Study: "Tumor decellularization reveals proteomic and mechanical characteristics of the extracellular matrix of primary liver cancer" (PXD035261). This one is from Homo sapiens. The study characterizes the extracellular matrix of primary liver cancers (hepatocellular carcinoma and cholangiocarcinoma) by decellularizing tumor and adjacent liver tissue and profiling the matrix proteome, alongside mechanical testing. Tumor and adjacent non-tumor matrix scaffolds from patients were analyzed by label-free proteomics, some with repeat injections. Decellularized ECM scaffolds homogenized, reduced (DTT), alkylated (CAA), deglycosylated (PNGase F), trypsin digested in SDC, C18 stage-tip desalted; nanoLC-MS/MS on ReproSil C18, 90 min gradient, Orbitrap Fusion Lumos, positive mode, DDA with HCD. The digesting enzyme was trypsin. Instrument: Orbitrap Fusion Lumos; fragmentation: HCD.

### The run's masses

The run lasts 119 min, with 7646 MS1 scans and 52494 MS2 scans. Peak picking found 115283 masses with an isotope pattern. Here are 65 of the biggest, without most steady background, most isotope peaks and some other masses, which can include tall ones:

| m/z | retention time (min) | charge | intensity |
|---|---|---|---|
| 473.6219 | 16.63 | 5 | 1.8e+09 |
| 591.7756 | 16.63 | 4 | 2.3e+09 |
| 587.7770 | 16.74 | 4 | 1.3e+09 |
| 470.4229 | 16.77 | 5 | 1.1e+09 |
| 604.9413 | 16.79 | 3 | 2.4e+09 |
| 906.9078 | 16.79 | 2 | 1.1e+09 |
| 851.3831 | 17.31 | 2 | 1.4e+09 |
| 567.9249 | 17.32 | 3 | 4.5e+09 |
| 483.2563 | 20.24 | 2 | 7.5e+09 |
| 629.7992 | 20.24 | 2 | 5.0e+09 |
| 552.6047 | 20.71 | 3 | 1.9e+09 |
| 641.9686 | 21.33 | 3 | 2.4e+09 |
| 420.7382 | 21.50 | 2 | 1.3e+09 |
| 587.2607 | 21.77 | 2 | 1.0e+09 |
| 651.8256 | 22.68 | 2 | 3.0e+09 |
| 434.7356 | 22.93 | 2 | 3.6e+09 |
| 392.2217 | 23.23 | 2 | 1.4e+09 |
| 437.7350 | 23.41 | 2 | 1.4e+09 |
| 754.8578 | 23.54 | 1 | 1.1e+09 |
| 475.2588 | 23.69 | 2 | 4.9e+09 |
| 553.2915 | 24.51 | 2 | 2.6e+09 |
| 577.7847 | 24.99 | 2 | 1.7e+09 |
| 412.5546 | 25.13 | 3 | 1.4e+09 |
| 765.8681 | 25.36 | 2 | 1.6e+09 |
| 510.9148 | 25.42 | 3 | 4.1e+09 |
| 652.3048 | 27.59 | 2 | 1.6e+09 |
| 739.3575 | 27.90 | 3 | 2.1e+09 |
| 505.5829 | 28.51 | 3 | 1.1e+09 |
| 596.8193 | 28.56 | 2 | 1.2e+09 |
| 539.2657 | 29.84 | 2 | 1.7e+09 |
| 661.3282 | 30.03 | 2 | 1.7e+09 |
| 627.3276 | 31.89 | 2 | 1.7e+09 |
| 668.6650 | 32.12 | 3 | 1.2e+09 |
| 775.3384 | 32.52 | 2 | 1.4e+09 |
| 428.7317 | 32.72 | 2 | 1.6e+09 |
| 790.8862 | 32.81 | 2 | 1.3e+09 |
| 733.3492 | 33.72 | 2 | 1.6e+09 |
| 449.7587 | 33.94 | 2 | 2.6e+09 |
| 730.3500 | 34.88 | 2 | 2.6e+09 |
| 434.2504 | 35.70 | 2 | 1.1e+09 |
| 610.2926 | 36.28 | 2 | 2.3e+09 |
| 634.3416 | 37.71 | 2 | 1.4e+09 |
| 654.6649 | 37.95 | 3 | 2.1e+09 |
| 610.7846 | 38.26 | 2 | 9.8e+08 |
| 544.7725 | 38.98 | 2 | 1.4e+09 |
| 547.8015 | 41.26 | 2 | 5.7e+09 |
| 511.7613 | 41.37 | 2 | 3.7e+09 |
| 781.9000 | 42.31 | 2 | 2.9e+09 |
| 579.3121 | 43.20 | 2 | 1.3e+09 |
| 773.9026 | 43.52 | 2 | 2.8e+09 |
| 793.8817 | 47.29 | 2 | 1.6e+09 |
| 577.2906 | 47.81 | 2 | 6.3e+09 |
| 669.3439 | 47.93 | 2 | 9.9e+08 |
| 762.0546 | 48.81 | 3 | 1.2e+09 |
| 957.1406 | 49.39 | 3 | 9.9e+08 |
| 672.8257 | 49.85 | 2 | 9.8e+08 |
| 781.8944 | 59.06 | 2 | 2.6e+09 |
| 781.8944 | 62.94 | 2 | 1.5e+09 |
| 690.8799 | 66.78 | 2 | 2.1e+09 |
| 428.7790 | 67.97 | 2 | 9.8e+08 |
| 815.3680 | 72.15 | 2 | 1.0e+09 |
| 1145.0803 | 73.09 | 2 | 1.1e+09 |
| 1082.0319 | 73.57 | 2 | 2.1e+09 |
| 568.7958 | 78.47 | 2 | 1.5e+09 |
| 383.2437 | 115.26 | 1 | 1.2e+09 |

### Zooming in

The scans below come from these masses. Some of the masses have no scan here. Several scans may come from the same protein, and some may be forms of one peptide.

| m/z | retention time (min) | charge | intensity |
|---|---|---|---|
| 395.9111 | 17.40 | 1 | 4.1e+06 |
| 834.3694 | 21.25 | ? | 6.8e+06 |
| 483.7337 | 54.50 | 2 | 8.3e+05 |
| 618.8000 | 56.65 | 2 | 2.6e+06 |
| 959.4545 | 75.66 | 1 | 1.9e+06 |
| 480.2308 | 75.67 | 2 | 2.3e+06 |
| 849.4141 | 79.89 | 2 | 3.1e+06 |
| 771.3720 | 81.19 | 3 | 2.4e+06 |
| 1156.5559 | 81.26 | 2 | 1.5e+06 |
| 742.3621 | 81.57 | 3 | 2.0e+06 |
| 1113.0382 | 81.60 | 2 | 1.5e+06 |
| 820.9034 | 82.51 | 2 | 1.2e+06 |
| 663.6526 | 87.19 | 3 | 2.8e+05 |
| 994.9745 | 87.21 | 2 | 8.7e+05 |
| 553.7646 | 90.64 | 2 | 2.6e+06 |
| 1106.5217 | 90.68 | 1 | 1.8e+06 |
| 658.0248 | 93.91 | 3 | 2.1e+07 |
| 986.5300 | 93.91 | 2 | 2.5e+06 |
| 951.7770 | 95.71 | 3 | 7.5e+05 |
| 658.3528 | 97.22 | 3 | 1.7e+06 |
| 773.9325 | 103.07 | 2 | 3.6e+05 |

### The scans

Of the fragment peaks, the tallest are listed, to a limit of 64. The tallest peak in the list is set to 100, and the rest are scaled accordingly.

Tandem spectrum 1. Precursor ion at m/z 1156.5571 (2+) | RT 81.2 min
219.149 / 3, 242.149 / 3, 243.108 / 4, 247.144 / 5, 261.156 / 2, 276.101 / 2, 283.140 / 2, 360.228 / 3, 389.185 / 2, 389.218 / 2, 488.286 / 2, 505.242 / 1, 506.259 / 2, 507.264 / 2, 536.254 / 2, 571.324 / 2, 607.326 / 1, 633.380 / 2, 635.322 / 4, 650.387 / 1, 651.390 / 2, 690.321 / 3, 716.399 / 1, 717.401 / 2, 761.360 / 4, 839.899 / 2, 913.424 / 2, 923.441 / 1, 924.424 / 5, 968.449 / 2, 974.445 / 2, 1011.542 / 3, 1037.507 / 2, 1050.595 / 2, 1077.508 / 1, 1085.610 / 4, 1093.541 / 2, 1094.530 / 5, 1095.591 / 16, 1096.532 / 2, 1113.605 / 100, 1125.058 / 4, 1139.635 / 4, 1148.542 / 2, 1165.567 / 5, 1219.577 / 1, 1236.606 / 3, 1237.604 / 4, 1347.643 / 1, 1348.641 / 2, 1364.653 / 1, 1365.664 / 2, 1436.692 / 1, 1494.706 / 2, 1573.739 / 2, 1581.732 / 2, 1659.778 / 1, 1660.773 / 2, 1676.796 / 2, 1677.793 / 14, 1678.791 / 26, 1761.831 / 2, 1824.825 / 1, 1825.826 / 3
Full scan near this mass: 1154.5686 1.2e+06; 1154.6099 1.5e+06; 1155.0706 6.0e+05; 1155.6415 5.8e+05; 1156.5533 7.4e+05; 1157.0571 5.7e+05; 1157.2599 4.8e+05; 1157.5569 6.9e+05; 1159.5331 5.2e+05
Assignments: [(243.108, "y2 +HS"), (505.242, "y4 +YV"), (690.321, "y6 +GQ"), (761.360, "y7 +A"), (924.424, "y8 +Y"), (1037.507, "y9 +L"), (1094.530, "y10 +G"), (1165.567, "y11 +A"), (1236.606, "y12 +A"), (1364.653, "y13 +Q"), (1677.793, "y16 +PSE"), (1824.825, "y17 +M(ox)"), (247.144, "b2 +VF"), (360.228, "b3 +L"), (488.286, "b4 +Q"), (635.322, "b5 +M(ox)"), (1077.508, "y10-NH3"), (1148.542, "y11-NH3"), (1219.577, "y12-NH3"), (1347.643, "y13-NH3"), (1659.778, "y16-H2O"), (1660.773, "y16-NH3"), (571.324, "b5-CH4SO"), (219.149, "a2"), (607.326, "a5"), (242.149, "internal AGL"), (389.185, "internal LQM(ox)"), (389.218, "internal FLQ"), (536.254, "internal FLQM(ox)"), (1237.604, "y12 M+1"), (1348.641, "y13-NH3 M+1"), (1365.664, "y13 M+1"), (1678.791, "y16 M+1")]
First choice: VFLQM(ox)PSEQAAGLYAGQYVHS
Probability: 0.99
Competing matches: none
Source protein: Collagen alpha-1(VIII) chain (COL8A1, P27658)

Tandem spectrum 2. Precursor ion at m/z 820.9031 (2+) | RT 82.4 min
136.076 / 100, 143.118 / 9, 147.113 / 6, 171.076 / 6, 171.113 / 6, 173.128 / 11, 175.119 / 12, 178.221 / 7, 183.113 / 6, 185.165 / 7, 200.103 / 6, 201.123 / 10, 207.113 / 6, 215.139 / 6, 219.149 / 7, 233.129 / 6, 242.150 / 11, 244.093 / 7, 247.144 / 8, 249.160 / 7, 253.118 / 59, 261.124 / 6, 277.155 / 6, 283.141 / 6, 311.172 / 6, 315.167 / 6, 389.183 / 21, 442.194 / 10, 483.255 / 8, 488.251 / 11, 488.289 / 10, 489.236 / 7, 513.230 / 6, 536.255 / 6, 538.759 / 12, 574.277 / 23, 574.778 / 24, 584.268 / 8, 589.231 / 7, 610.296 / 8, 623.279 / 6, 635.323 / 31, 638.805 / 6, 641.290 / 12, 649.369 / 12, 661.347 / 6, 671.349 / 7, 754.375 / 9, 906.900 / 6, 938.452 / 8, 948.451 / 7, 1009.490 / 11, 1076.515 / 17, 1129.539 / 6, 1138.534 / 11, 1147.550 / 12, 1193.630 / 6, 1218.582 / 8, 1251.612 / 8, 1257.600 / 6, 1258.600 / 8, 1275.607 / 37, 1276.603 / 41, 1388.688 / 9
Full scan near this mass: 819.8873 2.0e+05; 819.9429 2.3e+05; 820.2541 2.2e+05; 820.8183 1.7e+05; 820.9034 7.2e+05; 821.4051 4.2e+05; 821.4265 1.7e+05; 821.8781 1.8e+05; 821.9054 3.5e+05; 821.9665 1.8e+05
Relative to scan 1, this peptide measures about 671.31 Da lighter. The peaks in common include scan 1's b2, b4 and b5. Shifted by that mass: scan 1's y8 to 253.118 (y2 here).
Assignments: [(253.118, "y2 +YA"), (247.144, "b2 +VF"), (488.289, "b4 +LQ"), (635.323, "b5 +M(ox)"), (948.451, "b8 +PSE"), (1076.515, "b9 +Q"), (1147.550, "b10 +A"), (1218.582, "b11 +A"), (1275.607, "b12 +G"), (1388.688, "b13 +L"), (1129.539, "b10-H2O"), (1257.600, "b12-H2O"), (219.149, "a2"), (143.118, "internal GL-CO"), (171.113, "internal GL"), (200.103, "internal QA"), (242.150, "internal LQ"), (249.160, "internal LY-CO"), (277.155, "internal LY"), (389.183, "internal LQM(ox)"), (442.194, "internal PSEQ"), (513.230, "internal PSEQA"), (536.255, "internal FLQM(ox)"), (584.268, "internal PSEQAA"), (136.076, "Imm-Y"), (1258.600, "b12-H2O M+1"), (1276.603, "b12 M+1")]
First choice: VFLQM(ox)PSEQAAGLYA
Probability: 0.99
Competing matches: none
Source protein: Collagen alpha-1(VIII) chain (COL8A1, P27658)

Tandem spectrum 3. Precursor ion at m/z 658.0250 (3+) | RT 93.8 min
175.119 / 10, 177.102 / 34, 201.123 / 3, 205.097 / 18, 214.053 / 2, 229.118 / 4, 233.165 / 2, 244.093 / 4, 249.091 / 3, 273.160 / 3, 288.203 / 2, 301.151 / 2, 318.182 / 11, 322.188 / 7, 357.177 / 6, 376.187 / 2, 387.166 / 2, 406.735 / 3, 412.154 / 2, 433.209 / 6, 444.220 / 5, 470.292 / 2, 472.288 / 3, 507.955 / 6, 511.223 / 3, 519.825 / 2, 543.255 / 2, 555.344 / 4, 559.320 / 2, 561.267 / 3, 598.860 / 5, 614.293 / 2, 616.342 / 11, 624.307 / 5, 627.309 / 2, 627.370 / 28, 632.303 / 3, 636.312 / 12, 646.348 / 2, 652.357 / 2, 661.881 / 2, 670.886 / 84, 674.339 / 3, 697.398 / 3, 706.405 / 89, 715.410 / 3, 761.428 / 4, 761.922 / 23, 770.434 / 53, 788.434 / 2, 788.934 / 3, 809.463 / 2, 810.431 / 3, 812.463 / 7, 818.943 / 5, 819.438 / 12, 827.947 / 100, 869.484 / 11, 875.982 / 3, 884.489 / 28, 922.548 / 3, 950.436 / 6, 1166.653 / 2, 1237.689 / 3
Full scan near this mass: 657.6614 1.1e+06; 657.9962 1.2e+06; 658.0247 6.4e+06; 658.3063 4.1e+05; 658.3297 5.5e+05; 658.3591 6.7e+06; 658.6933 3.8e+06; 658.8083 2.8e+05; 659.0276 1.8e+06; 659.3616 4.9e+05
Assignments: [(175.119, "y1 +R"), (444.220, "y4 +PGD"), (470.292, "y8(2+)"), (519.825, "y9(2+) +V"), (555.344, "y10(2+) +A"), (598.860, "y11(2+) +S"), (627.370, "y12(2+) +G"), (670.886, "y13(2+) +S"), (706.405, "y14(2+) +A"), (770.434, "y15(2+) +Q"), (827.947, "y16(2+) +D"), (884.489, "y17(2+) +L"), (205.097, "b2 +GF"), (318.182, "b3 +L"), (433.209, "b4 +D"), (561.267, "b5 +Q"), (632.303, "b6 +A"), (809.463, "y7-NH3"), (922.548, "y8-NH3"), (661.881, "y13-H2O(2+)"), (697.398, "y14-H2O(2+)"), (761.428, "y15-H2O(2+)"), (761.922, "y15-NH3(2+)"), (818.943, "y16-H2O(2+)"), (819.438, "y16-NH3(2+)"), (875.982, "y17-NH3(2+)"), (543.255, "b5-H2O"), (614.293, "b6-H2O"), (177.102, "a2"), (652.357, "precursor-NH3(3+)"), (201.123, "internal LD-CO"), (229.118, "internal LD"), (244.093, "internal DQ"), (357.177, "internal LDQ"), (376.187, "internal FLD")]
First choice: GFLDQASGSAVLLLRPGDR
Probability: 0.99
Competing matches: none
Source protein: Collagen alpha-1(VIII) chain (COL8A1, P27658)

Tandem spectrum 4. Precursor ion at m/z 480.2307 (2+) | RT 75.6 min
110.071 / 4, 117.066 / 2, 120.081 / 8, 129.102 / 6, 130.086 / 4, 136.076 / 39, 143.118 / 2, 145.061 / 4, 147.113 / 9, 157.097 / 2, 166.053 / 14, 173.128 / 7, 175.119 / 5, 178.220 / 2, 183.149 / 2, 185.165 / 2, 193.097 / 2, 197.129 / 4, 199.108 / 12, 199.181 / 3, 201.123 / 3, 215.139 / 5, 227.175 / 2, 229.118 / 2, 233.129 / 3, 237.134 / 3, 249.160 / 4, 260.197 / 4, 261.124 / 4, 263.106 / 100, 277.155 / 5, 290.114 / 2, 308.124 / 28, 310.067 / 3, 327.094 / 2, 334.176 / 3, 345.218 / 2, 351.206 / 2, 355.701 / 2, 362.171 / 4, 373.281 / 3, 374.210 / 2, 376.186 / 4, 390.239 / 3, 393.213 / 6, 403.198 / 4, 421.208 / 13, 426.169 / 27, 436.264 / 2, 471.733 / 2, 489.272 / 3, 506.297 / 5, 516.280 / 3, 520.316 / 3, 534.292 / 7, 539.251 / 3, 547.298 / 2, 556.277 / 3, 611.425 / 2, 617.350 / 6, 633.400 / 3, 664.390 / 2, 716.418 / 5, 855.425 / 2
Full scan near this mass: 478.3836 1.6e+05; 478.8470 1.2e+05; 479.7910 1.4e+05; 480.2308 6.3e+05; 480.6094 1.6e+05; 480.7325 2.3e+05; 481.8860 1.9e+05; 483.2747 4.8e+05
Assignments: [(166.053, "y1 +M(ox)"), (263.106, "y2 +P"), (426.169, "y3 +Y"), (539.251, "y4 +L"), (145.061, "b2 +SG"), (308.124, "b3 +Y"), (421.208, "b4 +L"), (534.292, "b5 +L"), (199.108, "y2-CH4SO"), (362.171, "y3-CH4SO"), (290.114, "b3-H2O"), (403.198, "b4-H2O"), (516.280, "b5-H2O"), (117.066, "a2"), (393.213, "a4"), (506.297, "a5"), (199.181, "internal LL-CO"), (227.175, "internal LL"), (233.129, "internal YP-CO"), (249.160, "internal YL-CO"), (261.124, "internal YP"), (277.155, "internal YL"), (334.176, "internal GYL"), (374.210, "internal LYP"), (390.239, "internal YLL"), (136.076, "Imm-Y")]
First choice: SGYLLYPM(ox)
Probability: 0.98
Competing matches: none
Source protein: Collagen alpha-1(VIII) chain (COL8A1, P27658)

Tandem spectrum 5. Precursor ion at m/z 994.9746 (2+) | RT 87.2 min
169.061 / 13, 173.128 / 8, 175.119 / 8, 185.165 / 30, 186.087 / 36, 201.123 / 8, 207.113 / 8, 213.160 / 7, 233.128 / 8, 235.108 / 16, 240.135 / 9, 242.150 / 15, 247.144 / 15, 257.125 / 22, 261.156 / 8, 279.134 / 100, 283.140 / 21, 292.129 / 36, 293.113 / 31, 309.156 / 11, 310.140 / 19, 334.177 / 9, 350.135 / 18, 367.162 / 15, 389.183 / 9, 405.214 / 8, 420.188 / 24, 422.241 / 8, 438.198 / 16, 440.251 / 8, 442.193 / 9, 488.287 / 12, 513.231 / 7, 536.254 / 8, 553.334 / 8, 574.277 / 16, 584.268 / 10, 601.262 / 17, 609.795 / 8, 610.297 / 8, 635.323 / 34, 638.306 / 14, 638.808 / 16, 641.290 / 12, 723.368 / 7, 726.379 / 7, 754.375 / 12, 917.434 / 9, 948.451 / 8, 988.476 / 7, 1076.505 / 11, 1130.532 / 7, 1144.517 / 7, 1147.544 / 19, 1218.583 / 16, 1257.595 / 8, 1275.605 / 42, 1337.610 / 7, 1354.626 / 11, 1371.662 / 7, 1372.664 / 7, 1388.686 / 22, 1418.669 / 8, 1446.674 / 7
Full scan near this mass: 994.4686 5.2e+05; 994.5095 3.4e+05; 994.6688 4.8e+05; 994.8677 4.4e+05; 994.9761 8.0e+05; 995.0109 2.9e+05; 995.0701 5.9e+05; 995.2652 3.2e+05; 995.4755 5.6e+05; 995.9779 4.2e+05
Against scan 1, the neutral mass is about 323.16 Da lighter. Shared peaks include scan 1's b2, b4 and b5. Shifted by that mass: that scan's y6 to 367.162 (y3 here), y7 to 438.198 (y4 here), y8 to 601.262 (y5 here), y16 to 1354.626 (y13 here).
Assignments: [(310.140, "y2 +QY"), (367.162, "y3 +G"), (438.198, "y4 +A"), (601.262, "y5 +Y"), (1354.626, "y13"), (247.144, "b2 +VF"), (488.287, "b4 +LQ"), (635.323, "b5 +M(ox)"), (948.451, "b8 +PSE"), (1076.505, "b9 +Q"), (1147.544, "b10 +A"), (1218.583, "b11 +A"), (1275.605, "b12 +G"), (1388.686, "b13 +L"), (292.129, "y2-H2O"), (293.113, "y2-NH3"), (350.135, "y3-NH3"), (420.188, "y4-H2O"), (1337.610, "y13-NH3"), (1371.662, "b13-NH3"), (242.150, "internal AGL"), (257.125, "internal AGQ"), (334.177, "internal GLY"), (389.183, "internal LQM(ox)"), (405.214, "internal AGLY"), (442.193, "internal PSEQ"), (513.231, "internal PSEQA"), (536.254, "internal FLQM(ox)"), (584.268, "internal PSEQAA"), (1372.664, "b13-NH3 M+1")]
First choice: VFLQM(ox)PSEQAAGLYAGQY
Probability: 0.99
Competing matches: none
Source protein: Collagen alpha-1(VIII) chain (COL8A1, P27658)

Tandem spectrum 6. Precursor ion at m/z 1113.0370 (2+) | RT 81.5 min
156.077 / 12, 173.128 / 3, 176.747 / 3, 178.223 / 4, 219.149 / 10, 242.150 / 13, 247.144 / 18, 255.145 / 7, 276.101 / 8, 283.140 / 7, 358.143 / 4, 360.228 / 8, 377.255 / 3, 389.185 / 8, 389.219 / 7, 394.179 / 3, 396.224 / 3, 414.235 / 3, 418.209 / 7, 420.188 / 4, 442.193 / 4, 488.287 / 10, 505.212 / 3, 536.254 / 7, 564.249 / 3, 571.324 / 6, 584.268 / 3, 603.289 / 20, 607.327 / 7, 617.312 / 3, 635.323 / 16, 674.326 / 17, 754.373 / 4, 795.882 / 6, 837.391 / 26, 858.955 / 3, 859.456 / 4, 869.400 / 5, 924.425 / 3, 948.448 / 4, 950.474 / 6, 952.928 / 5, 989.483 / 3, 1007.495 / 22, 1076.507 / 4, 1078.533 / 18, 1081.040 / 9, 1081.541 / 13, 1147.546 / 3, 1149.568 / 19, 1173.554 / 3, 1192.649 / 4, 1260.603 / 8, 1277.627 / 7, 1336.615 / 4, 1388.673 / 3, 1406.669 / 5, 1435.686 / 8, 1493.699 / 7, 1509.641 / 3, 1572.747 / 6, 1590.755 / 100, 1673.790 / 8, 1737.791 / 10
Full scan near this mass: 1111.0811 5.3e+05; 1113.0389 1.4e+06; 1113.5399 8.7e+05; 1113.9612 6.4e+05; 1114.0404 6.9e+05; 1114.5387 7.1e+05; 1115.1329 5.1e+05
Relative to scan 1, this peptide measures about 87.04 Da lighter. The peaks in common include scan 1's b2, b3, b4 and b5. Moved by the same mass: that scan's y4 to 418.209 (y3 here), y6 to 603.289 (y5 here), y7 to 674.326 (y6 here), y8 to 837.391 (y7 here), y9 to 950.474 (y8 here).
Assignments: [(156.077, "y1 +H"), (255.145, "y2 +V"), (418.209, "y3 +Y"), (603.289, "y5 +GQ"), (674.326, "y6 +A"), (837.391, "y7 +Y"), (950.474, "y8 +L"), (1007.495, "y9 +G"), (1078.533, "y10 +A"), (1149.568, "y11 +A"), (1277.627, "y12 +Q"), (1406.669, "y13 +E"), (1493.699, "y14 +S"), (1590.755, "y15 +P"), (795.882, "y15(2+)"), (1737.791, "y16 +M(ox)"), (869.400, "y16(2+)"), (247.144, "b2 +VF"), (360.228, "b3 +L"), (488.287, "b4 +Q"), (635.323, "b5 +M(ox)"), (948.448, "b8 +PSE"), (1076.507, "b9 +Q"), (1147.546, "b10 +A"), (1260.603, "y12-NH3"), (1572.747, "y15-H2O"), (1673.790, "y16-CH4SO"), (924.425, "y17-H2O(2+)"), (571.324, "b5-CH4SO"), (617.312, "b5-H2O"), (219.149, "a2"), (607.327, "a5"), (1081.040, "precursor-CH4SO(2+)"), (242.150, "internal LQ"), (276.101, "internal QM(ox)"), (389.185, "internal LQM(ox)"), (389.219, "internal FLQ"), (420.188, "internal YAGQ"), (442.193, "internal PSEQ"), (536.254, "internal FLQM(ox)"), (584.268, "internal PSEQAA"), (1081.541, "precursor-CH4SO(2+) M+1")]
First choice: VFLQM(ox)PSEQAAGLYAGQYVH
Probability: 0.99
Competing matches: none
Source protein: Collagen alpha-1(VIII) chain (COL8A1, P27658)

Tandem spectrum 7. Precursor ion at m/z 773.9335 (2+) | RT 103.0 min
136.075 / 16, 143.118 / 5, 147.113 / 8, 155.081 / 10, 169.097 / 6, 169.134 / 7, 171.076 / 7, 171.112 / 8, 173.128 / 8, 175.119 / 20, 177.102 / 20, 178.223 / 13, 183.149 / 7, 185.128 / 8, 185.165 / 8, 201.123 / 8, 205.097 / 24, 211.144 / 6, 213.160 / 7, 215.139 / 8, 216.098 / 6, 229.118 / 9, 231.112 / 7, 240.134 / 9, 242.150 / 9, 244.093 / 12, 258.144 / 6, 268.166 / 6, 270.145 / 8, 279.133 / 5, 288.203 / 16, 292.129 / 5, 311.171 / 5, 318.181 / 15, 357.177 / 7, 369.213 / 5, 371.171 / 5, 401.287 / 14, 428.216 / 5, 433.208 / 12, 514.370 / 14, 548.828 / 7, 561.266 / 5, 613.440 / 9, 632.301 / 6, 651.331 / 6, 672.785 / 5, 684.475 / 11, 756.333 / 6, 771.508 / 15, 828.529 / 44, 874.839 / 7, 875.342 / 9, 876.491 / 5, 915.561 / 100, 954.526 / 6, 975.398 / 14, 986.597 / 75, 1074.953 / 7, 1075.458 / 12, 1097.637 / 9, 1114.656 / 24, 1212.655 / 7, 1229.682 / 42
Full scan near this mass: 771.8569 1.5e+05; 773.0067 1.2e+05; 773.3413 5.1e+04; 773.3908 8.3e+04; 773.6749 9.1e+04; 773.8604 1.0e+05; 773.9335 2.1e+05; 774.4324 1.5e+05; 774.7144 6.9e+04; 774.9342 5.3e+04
Compared with scan 3, this peptide measures about 425.20 Da lighter. Recurring here: that scan's b2, b3, b4, b5, b6 and y1.
Assignments: [(175.119, "y1 +R"), (288.203, "y2 +L"), (401.287, "y3 +L"), (514.370, "y4 +L"), (613.440, "y5 +V"), (684.475, "y6 +A"), (771.508, "y7 +S"), (828.529, "y8 +G"), (915.561, "y9 +S"), (986.597, "y10 +A"), (1114.656, "y11 +Q"), (1229.682, "y12 +D"), (205.097, "b2 +GF"), (318.181, "b3 +L"), (433.208, "b4 +D"), (561.266, "b5 +Q"), (632.301, "b6 +A"), (1097.637, "y11-NH3"), (548.828, "y11-H2O(2+)"), (1212.655, "y12-NH3"), (177.102, "a2"), (143.118, "internal AV-CO"), (171.112, "internal AV"), (185.165, "internal VL-CO"), (201.123, "internal LD-CO"), (213.160, "internal VL"), (216.098, "internal ASG"), (229.118, "internal LD"), (240.134, "internal SAV-H2O"), (244.093, "internal DQ"), (258.144, "internal SAV"), (357.177, "internal LDQ"), (428.216, "internal LDQA")]
First choice: GFLDQASGSAVLLLR
Probability: 0.99
Competing matches: none
Source protein: Collagen alpha-1(VIII) chain (COL8A1, P27658)

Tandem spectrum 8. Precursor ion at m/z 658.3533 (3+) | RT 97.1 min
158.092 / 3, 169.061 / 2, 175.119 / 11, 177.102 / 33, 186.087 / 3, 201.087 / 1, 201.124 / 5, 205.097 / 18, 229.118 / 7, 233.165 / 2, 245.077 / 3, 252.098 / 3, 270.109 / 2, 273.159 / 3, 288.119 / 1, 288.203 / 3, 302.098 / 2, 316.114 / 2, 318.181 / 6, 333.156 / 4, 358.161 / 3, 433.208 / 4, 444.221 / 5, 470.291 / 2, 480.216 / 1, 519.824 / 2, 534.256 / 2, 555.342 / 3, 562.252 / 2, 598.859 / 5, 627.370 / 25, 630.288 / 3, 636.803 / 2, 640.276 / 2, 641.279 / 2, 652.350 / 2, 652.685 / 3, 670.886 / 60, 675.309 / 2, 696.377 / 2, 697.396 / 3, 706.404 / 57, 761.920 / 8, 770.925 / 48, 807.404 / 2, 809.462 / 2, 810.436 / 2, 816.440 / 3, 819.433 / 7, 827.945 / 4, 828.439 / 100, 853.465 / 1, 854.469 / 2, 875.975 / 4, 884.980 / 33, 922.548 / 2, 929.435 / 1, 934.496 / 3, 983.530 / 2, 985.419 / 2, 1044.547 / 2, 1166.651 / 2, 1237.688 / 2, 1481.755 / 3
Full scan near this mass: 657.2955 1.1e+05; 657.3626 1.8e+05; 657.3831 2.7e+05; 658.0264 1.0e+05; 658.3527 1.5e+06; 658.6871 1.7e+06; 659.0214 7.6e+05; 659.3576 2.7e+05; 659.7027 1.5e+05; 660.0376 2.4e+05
Compared with scan 3, the neutral mass is about 0.98 Da heavier. Shared peaks include that scan's y4, y8(2+), y9(2+), y10(2+), y11(2+), y12(2+), y13(2+) and y14(2+). Moved by the same mass, divided by the ion's charge: scan 3's b5 to 562.252, y15(2+) to 770.925, y16(2+) to 828.439, y17(2+) to 884.980.
Assignments: [(175.119, "y1 +R"), (444.221, "y4 +PGD"), (470.291, "y8(2+)"), (519.824, "y9(2+) +V"), (555.342, "y10(2+) +A"), (598.859, "y11(2+) +S"), (627.370, "y12(2+) +G"), (670.886, "y13(2+) +S"), (706.404, "y14(2+) +A"), (770.925, "y15(2+) +Q(deam)"), (828.439, "y16(2+) +D"), (884.980, "y17(2+) +L"), (205.097, "b2 +GF"), (318.181, "b3 +L"), (433.208, "b4 +D"), (562.252, "b5 +Q(deam)"), (158.092, "y1-NH3"), (696.377, "y6-NH3"), (809.462, "y7-NH3"), (922.548, "y8-NH3"), (697.396, "y14-H2O(2+)"), (761.920, "y15-H2O(2+)"), (819.433, "y16-H2O(2+)"), (875.975, "y17-H2O(2+)"), (177.102, "a2"), (534.256, "a5"), (652.350, "precursor-H2O(3+)"), (201.087, "internal Q(deam)A"), (201.124, "internal LD-CO"), (229.118, "internal LD"), (245.077, "internal DQ(deam)"), (270.109, "internal PGD"), (288.119, "internal Q(deam)AS"), (316.114, "internal DQ(deam)A"), (358.161, "internal LDQ(deam)"), (652.685, "precursor-H2O(3+) M+1")]
First choice: GFLDQ(deam)ASGSAVLLLRPGDR
Probability: 0.99
Competing matches: none
Source protein: Collagen alpha-1(VIII) chain (COL8A1, P27658)

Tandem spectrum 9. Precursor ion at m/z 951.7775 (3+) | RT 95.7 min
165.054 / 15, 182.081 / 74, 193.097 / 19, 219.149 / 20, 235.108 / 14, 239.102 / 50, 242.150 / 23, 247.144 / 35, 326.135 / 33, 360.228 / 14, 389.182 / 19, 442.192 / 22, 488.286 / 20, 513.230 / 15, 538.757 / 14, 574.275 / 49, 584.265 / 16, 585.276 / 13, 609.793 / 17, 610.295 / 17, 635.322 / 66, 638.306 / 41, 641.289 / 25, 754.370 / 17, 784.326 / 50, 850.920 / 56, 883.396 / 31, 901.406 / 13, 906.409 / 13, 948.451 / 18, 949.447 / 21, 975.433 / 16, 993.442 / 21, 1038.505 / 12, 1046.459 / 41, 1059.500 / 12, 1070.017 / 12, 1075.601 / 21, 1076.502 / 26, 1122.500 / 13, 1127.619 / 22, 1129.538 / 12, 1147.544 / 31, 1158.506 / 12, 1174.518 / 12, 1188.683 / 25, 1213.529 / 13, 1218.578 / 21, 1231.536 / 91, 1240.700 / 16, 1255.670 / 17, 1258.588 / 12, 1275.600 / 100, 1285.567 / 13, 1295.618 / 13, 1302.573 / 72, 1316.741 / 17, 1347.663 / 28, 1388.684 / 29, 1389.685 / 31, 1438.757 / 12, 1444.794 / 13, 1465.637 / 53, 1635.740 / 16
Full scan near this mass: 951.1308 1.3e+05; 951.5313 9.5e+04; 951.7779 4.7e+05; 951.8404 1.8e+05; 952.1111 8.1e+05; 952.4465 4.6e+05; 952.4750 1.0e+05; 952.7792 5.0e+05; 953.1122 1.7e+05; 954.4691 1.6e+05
Against scan 1, the neutral mass is about 541.21 Da heavier. Recurring here: that scan's b2, b3, b4 and b5. Shifted by that mass: that scan's y2 to 784.326 (y7 here), y4 to 1046.459 (y9 here), y6 to 1231.536 (y11 here), y7 to 1302.573 (y12 here), y8 to 1465.637 (y13 here).
Assignments: [(182.081, "y1 +Y"), (239.102, "y2 +G"), (326.135, "y3 +S"), (784.326, "y7"), (883.396, "y8 +V"), (1046.459, "y9 +Y"), (1174.518, "y10 +Q"), (1231.536, "y11 +G"), (1302.573, "y12 +A"), (1465.637, "y13 +Y"), (1635.740, "y15 +GL"), (247.144, "b2 +VF"), (360.228, "b3 +L"), (488.286, "b4 +Q"), (635.322, "b5 +M(ox)"), (948.451, "b8 +PSE"), (1076.502, "b9 +Q"), (1147.544, "b10 +A"), (1218.578, "b11 +A"), (1275.600, "b12 +G"), (1388.684, "b13 +L"), (1213.529, "y11-H2O"), (1129.538, "b10-H2O"), (219.149, "a2"), (235.108, "internal YA"), (242.150, "internal LQ"), (389.182, "internal LQM(ox)"), (442.192, "internal PSEQ"), (513.230, "internal PSEQA"), (584.265, "internal PSEQAA"), (949.447, "b8 M+1"), (1389.685, "b13 M+1")]
First choice: VFLQM(ox)PSEQAAGLYAGQYVHSSFSGY
Probability: 0.98
Competing matches: none
Source protein: Collagen alpha-1(VIII) chain (COL8A1, P27658)

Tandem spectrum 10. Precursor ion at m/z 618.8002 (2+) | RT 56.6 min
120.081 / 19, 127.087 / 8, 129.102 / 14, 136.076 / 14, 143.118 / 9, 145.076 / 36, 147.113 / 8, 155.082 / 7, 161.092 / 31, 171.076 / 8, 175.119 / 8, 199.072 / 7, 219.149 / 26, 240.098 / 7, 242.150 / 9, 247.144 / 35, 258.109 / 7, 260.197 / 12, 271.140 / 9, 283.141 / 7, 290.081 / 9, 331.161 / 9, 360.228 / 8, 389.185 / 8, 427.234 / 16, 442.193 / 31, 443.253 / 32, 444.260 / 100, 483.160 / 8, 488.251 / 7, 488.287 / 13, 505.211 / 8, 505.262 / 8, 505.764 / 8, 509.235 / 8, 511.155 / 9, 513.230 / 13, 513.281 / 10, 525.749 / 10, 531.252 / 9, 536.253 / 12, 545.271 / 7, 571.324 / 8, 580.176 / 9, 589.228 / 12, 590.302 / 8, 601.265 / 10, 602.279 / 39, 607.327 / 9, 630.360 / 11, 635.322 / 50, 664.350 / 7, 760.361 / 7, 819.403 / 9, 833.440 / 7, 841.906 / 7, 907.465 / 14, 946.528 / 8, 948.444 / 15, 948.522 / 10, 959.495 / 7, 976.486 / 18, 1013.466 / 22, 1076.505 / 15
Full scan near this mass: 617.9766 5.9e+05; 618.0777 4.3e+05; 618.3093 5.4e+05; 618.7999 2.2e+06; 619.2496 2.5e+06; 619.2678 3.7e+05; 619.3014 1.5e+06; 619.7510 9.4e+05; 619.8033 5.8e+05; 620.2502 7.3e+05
Against scan 2, this peptide measures about 404.21 Da lighter. The peaks in common include that scan's b2, b4, b5, b8 and b9.
Assignments: [(161.092, "y2 +AA"), (602.279, "y6"), (247.144, "b2 +VF"), (360.228, "b3 +L"), (488.287, "b4 +Q"), (635.322, "b5 +M(ox)"), (819.403, "b7 +PS"), (948.444, "b8 +E"), (1076.505, "b9 +Q"), (271.140, "y3-H2O"), (571.324, "b5-CH4SO"), (219.149, "a2"), (607.327, "a5"), (389.185, "internal LQM(ox)"), (442.193, "internal PSEQ"), (513.230, "internal PSEQA"), (536.253, "internal FLQM(ox)"), (120.081, "Imm-F")]
First choice: VFLQM(ox)PSEQAA
Probability: 0.99
Competing matches: none
Source protein: Collagen alpha-1(VIII) chain (COL8A1, P27658)

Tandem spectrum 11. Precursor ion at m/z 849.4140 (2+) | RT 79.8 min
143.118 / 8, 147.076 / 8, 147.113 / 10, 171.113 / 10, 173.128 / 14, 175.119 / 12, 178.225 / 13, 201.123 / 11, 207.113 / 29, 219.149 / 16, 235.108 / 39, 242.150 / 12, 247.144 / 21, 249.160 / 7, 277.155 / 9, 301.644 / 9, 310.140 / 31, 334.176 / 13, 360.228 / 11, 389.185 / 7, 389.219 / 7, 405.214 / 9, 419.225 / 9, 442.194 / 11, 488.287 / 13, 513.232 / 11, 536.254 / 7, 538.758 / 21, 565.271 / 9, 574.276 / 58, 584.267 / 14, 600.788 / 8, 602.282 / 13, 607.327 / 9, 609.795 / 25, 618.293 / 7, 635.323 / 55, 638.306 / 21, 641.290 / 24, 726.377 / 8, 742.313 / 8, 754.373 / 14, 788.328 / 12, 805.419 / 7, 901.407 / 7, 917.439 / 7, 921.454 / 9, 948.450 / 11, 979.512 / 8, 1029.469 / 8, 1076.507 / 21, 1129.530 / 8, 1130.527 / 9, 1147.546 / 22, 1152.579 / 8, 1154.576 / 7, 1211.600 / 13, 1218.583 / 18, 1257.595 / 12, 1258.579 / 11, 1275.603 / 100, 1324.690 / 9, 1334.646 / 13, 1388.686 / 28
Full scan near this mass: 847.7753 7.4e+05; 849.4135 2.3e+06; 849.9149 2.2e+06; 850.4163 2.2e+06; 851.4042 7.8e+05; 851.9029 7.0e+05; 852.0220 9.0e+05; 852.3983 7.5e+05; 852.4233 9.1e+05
Against scan 2, this peptide measures about 57.02 Da heavier. The peaks in common include that scan's b4, b5, b8, b9, b10, b11, b12 and b13. Moved by the same mass: scan 2's y2 to 310.140 (y3 here).
Assignments: [(147.076, "y2 +AG"), (310.140, "y3 +Y"), (247.144, "b2 +VF"), (360.228, "b3 +L"), (488.287, "b4 +Q"), (635.323, "b5 +M(ox)"), (948.450, "b8 +PSE"), (1076.507, "b9 +Q"), (1147.546, "b10 +A"), (1218.583, "b11 +A"), (1275.603, "b12 +G"), (1388.686, "b13 +L"), (405.214, "y4-H2O"), (618.293, "b5-NH3"), (1129.530, "b10-H2O"), (1130.527, "b10-NH3"), (1154.576, "b11-CH4SO"), (1211.600, "b12-CH4SO"), (1257.595, "b12-H2O"), (1258.579, "b12-NH3"), (1324.690, "b13-CH4SO"), (219.149, "a2"), (607.327, "a5"), (143.118, "internal GL-CO"), (171.113, "internal GL"), (207.113, "internal YA-CO"), (235.108, "internal YA"), (242.150, "internal LQ"), (249.160, "internal LY-CO"), (277.155, "internal LY"), (334.176, "internal GLY"), (389.185, "internal LQM(ox)"), (389.219, "internal FLQ"), (442.194, "internal PSEQ"), (513.232, "internal PSEQA"), (536.254, "internal FLQM(ox)"), (584.267, "internal PSEQAA")]
First choice: VFLQM(ox)PSEQAAGLYAG
Probability: 0.99
Competing matches: none
Source protein: Collagen alpha-1(VIII) chain (COL8A1, P27658)

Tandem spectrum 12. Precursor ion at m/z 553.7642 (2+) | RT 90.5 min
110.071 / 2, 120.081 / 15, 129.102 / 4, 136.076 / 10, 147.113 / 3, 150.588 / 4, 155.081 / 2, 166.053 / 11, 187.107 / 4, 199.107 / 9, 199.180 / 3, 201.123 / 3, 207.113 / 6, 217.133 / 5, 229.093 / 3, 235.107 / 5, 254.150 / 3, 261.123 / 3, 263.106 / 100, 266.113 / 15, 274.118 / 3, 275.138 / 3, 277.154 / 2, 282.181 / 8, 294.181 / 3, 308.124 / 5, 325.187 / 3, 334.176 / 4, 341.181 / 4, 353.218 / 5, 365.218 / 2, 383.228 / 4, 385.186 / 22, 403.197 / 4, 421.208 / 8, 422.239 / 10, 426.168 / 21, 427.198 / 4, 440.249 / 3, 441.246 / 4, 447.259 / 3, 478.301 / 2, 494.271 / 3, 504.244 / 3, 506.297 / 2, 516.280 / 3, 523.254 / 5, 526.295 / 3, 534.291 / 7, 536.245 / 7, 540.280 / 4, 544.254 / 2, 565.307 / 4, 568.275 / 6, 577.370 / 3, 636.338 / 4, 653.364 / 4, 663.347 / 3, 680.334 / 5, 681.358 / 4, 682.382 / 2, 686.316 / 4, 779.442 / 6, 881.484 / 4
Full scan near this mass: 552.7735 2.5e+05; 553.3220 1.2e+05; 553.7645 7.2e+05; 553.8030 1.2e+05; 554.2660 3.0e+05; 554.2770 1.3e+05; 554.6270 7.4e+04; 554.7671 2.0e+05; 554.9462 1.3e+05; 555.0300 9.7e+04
Against scan 4, this peptide measures about 147.07 Da heavier. Shared peaks include scan 4's y1, y2 and y3. Shifted by that mass: that scan's b4 to 568.275 (b5 here), b5 to 681.358 (b6 here).
Assignments: [(166.053, "y1 +M(ox)"), (263.106, "y2 +P"), (426.168, "y3 +Y"), (235.107, "b2 +FS"), (568.275, "b5 +GYL"), (681.358, "b6 +L"), (199.107, "y2-CH4SO"), (274.118, "b3-H2O"), (663.347, "b6-H2O"), (207.113, "a2"), (540.280, "a5"), (653.364, "a6"), (261.123, "internal YP"), (277.154, "internal YL"), (308.124, "internal SGY"), (334.176, "internal GYL"), (421.208, "internal SGYL"), (447.259, "internal GYLL"), (120.081, "Imm-F"), (136.076, "Imm-Y")]
First choice: FSGYLLYPM(ox)
Probability: 0.95
Competing matches: FSGYLLYP(ox)M (confidence 0.05)
Same sequence; the site is what is uncertain.
Source protein: Collagen alpha-1(VIII) chain (COL8A1, P27658)

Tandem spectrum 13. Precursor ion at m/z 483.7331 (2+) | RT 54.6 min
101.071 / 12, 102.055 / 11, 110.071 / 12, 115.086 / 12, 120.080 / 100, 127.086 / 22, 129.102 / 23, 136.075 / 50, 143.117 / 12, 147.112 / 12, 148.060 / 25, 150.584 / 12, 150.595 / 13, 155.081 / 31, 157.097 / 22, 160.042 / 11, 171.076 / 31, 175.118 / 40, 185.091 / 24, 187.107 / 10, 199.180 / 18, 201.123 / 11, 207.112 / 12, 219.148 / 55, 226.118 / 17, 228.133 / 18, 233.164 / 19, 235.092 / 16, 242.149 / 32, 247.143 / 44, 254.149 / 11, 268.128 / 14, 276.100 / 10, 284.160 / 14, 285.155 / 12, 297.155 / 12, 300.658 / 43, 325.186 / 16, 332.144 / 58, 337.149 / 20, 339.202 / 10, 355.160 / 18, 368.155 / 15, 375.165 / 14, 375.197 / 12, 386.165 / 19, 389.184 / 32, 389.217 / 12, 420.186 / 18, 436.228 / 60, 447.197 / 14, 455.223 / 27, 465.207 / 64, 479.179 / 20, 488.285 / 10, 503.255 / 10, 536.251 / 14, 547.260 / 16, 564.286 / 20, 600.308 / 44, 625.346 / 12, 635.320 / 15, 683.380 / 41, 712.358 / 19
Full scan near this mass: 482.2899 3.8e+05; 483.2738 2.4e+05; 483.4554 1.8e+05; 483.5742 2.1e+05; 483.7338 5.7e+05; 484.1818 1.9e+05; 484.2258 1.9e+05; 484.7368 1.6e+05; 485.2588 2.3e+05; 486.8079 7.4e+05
Relative to scan 10, this peptide measures about 270.13 Da lighter. Shared peaks include scan 10's b2, b4 and b5. Moved by the same mass: scan 10's y6 to 332.144 (y3 here).
Assignments: [(148.060, "y1 +E"), (235.092, "y2 +S"), (332.144, "y3 +P"), (479.179, "y4 +M(ox)"), (247.143, "b2 +VF"), (488.285, "b4 +LQ"), (635.320, "b5 +M(ox)"), (219.148, "a2"), (389.184, "internal LQM(ox)"), (389.217, "internal FLQ"), (536.251, "internal FLQM(ox)"), (101.071, "Imm-Q"), (102.055, "Imm-E"), (120.080, "Imm-F")]
First choice: VFLQM(ox)PSE
Probability: 0.99
Competing matches: none
Source protein: Collagen alpha-1(VIII) chain (COL8A1, P27658)

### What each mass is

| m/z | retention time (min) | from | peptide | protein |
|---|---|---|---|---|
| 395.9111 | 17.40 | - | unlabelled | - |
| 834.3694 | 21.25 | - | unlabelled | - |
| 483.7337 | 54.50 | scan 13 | VFLQM(ox)PSE | COL8A1 |
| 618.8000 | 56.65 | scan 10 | VFLQM(ox)PSEQAA | COL8A1 |
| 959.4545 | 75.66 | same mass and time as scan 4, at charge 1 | SGYLLYPM(ox) | COL8A1 |
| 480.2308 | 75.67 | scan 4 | SGYLLYPM(ox) | COL8A1 |
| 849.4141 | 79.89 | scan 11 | VFLQM(ox)PSEQAAGLYAG | COL8A1 |
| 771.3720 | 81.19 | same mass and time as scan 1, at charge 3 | VFLQM(ox)PSEQAAGLYAGQYVHS | COL8A1 |
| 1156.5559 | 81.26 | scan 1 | VFLQM(ox)PSEQAAGLYAGQYVHS | COL8A1 |
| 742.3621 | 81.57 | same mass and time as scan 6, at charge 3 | VFLQM(ox)PSEQAAGLYAGQYVH | COL8A1 |
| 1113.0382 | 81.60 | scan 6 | VFLQM(ox)PSEQAAGLYAGQYVH | COL8A1 |
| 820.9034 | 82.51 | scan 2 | VFLQM(ox)PSEQAAGLYA | COL8A1 |
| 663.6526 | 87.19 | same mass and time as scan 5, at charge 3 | VFLQM(ox)PSEQAAGLYAGQY | COL8A1 |
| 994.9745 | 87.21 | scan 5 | VFLQM(ox)PSEQAAGLYAGQY | COL8A1 |
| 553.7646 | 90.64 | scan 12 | FSGYLLYPM(ox) (site uncertain) | COL8A1 |
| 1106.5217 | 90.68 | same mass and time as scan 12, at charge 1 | FSGYLLYPM(ox) (site uncertain) | COL8A1 |
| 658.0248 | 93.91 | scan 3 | GFLDQASGSAVLLLRPGDR | COL8A1 |
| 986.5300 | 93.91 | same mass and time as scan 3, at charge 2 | GFLDQASGSAVLLLRPGDR | COL8A1 |
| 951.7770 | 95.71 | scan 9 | VFLQM(ox)PSEQAAGLYAGQYVHSSFSGY | COL8A1 |
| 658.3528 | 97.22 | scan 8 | GFLDQ(deam)ASGSAVLLLRPGDR | COL8A1 |
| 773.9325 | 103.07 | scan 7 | GFLDQASGSAVLLLR | COL8A1 |

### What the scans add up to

- Scans 1, 2, 3, 4, 5, 6, 7, 8, 9, 10, 11, 12 and 13: 12 peptides of Collagen alpha-1(VIII) chain (COL8A1, P27658). These scans cover residues 695-744 of its 744 residues.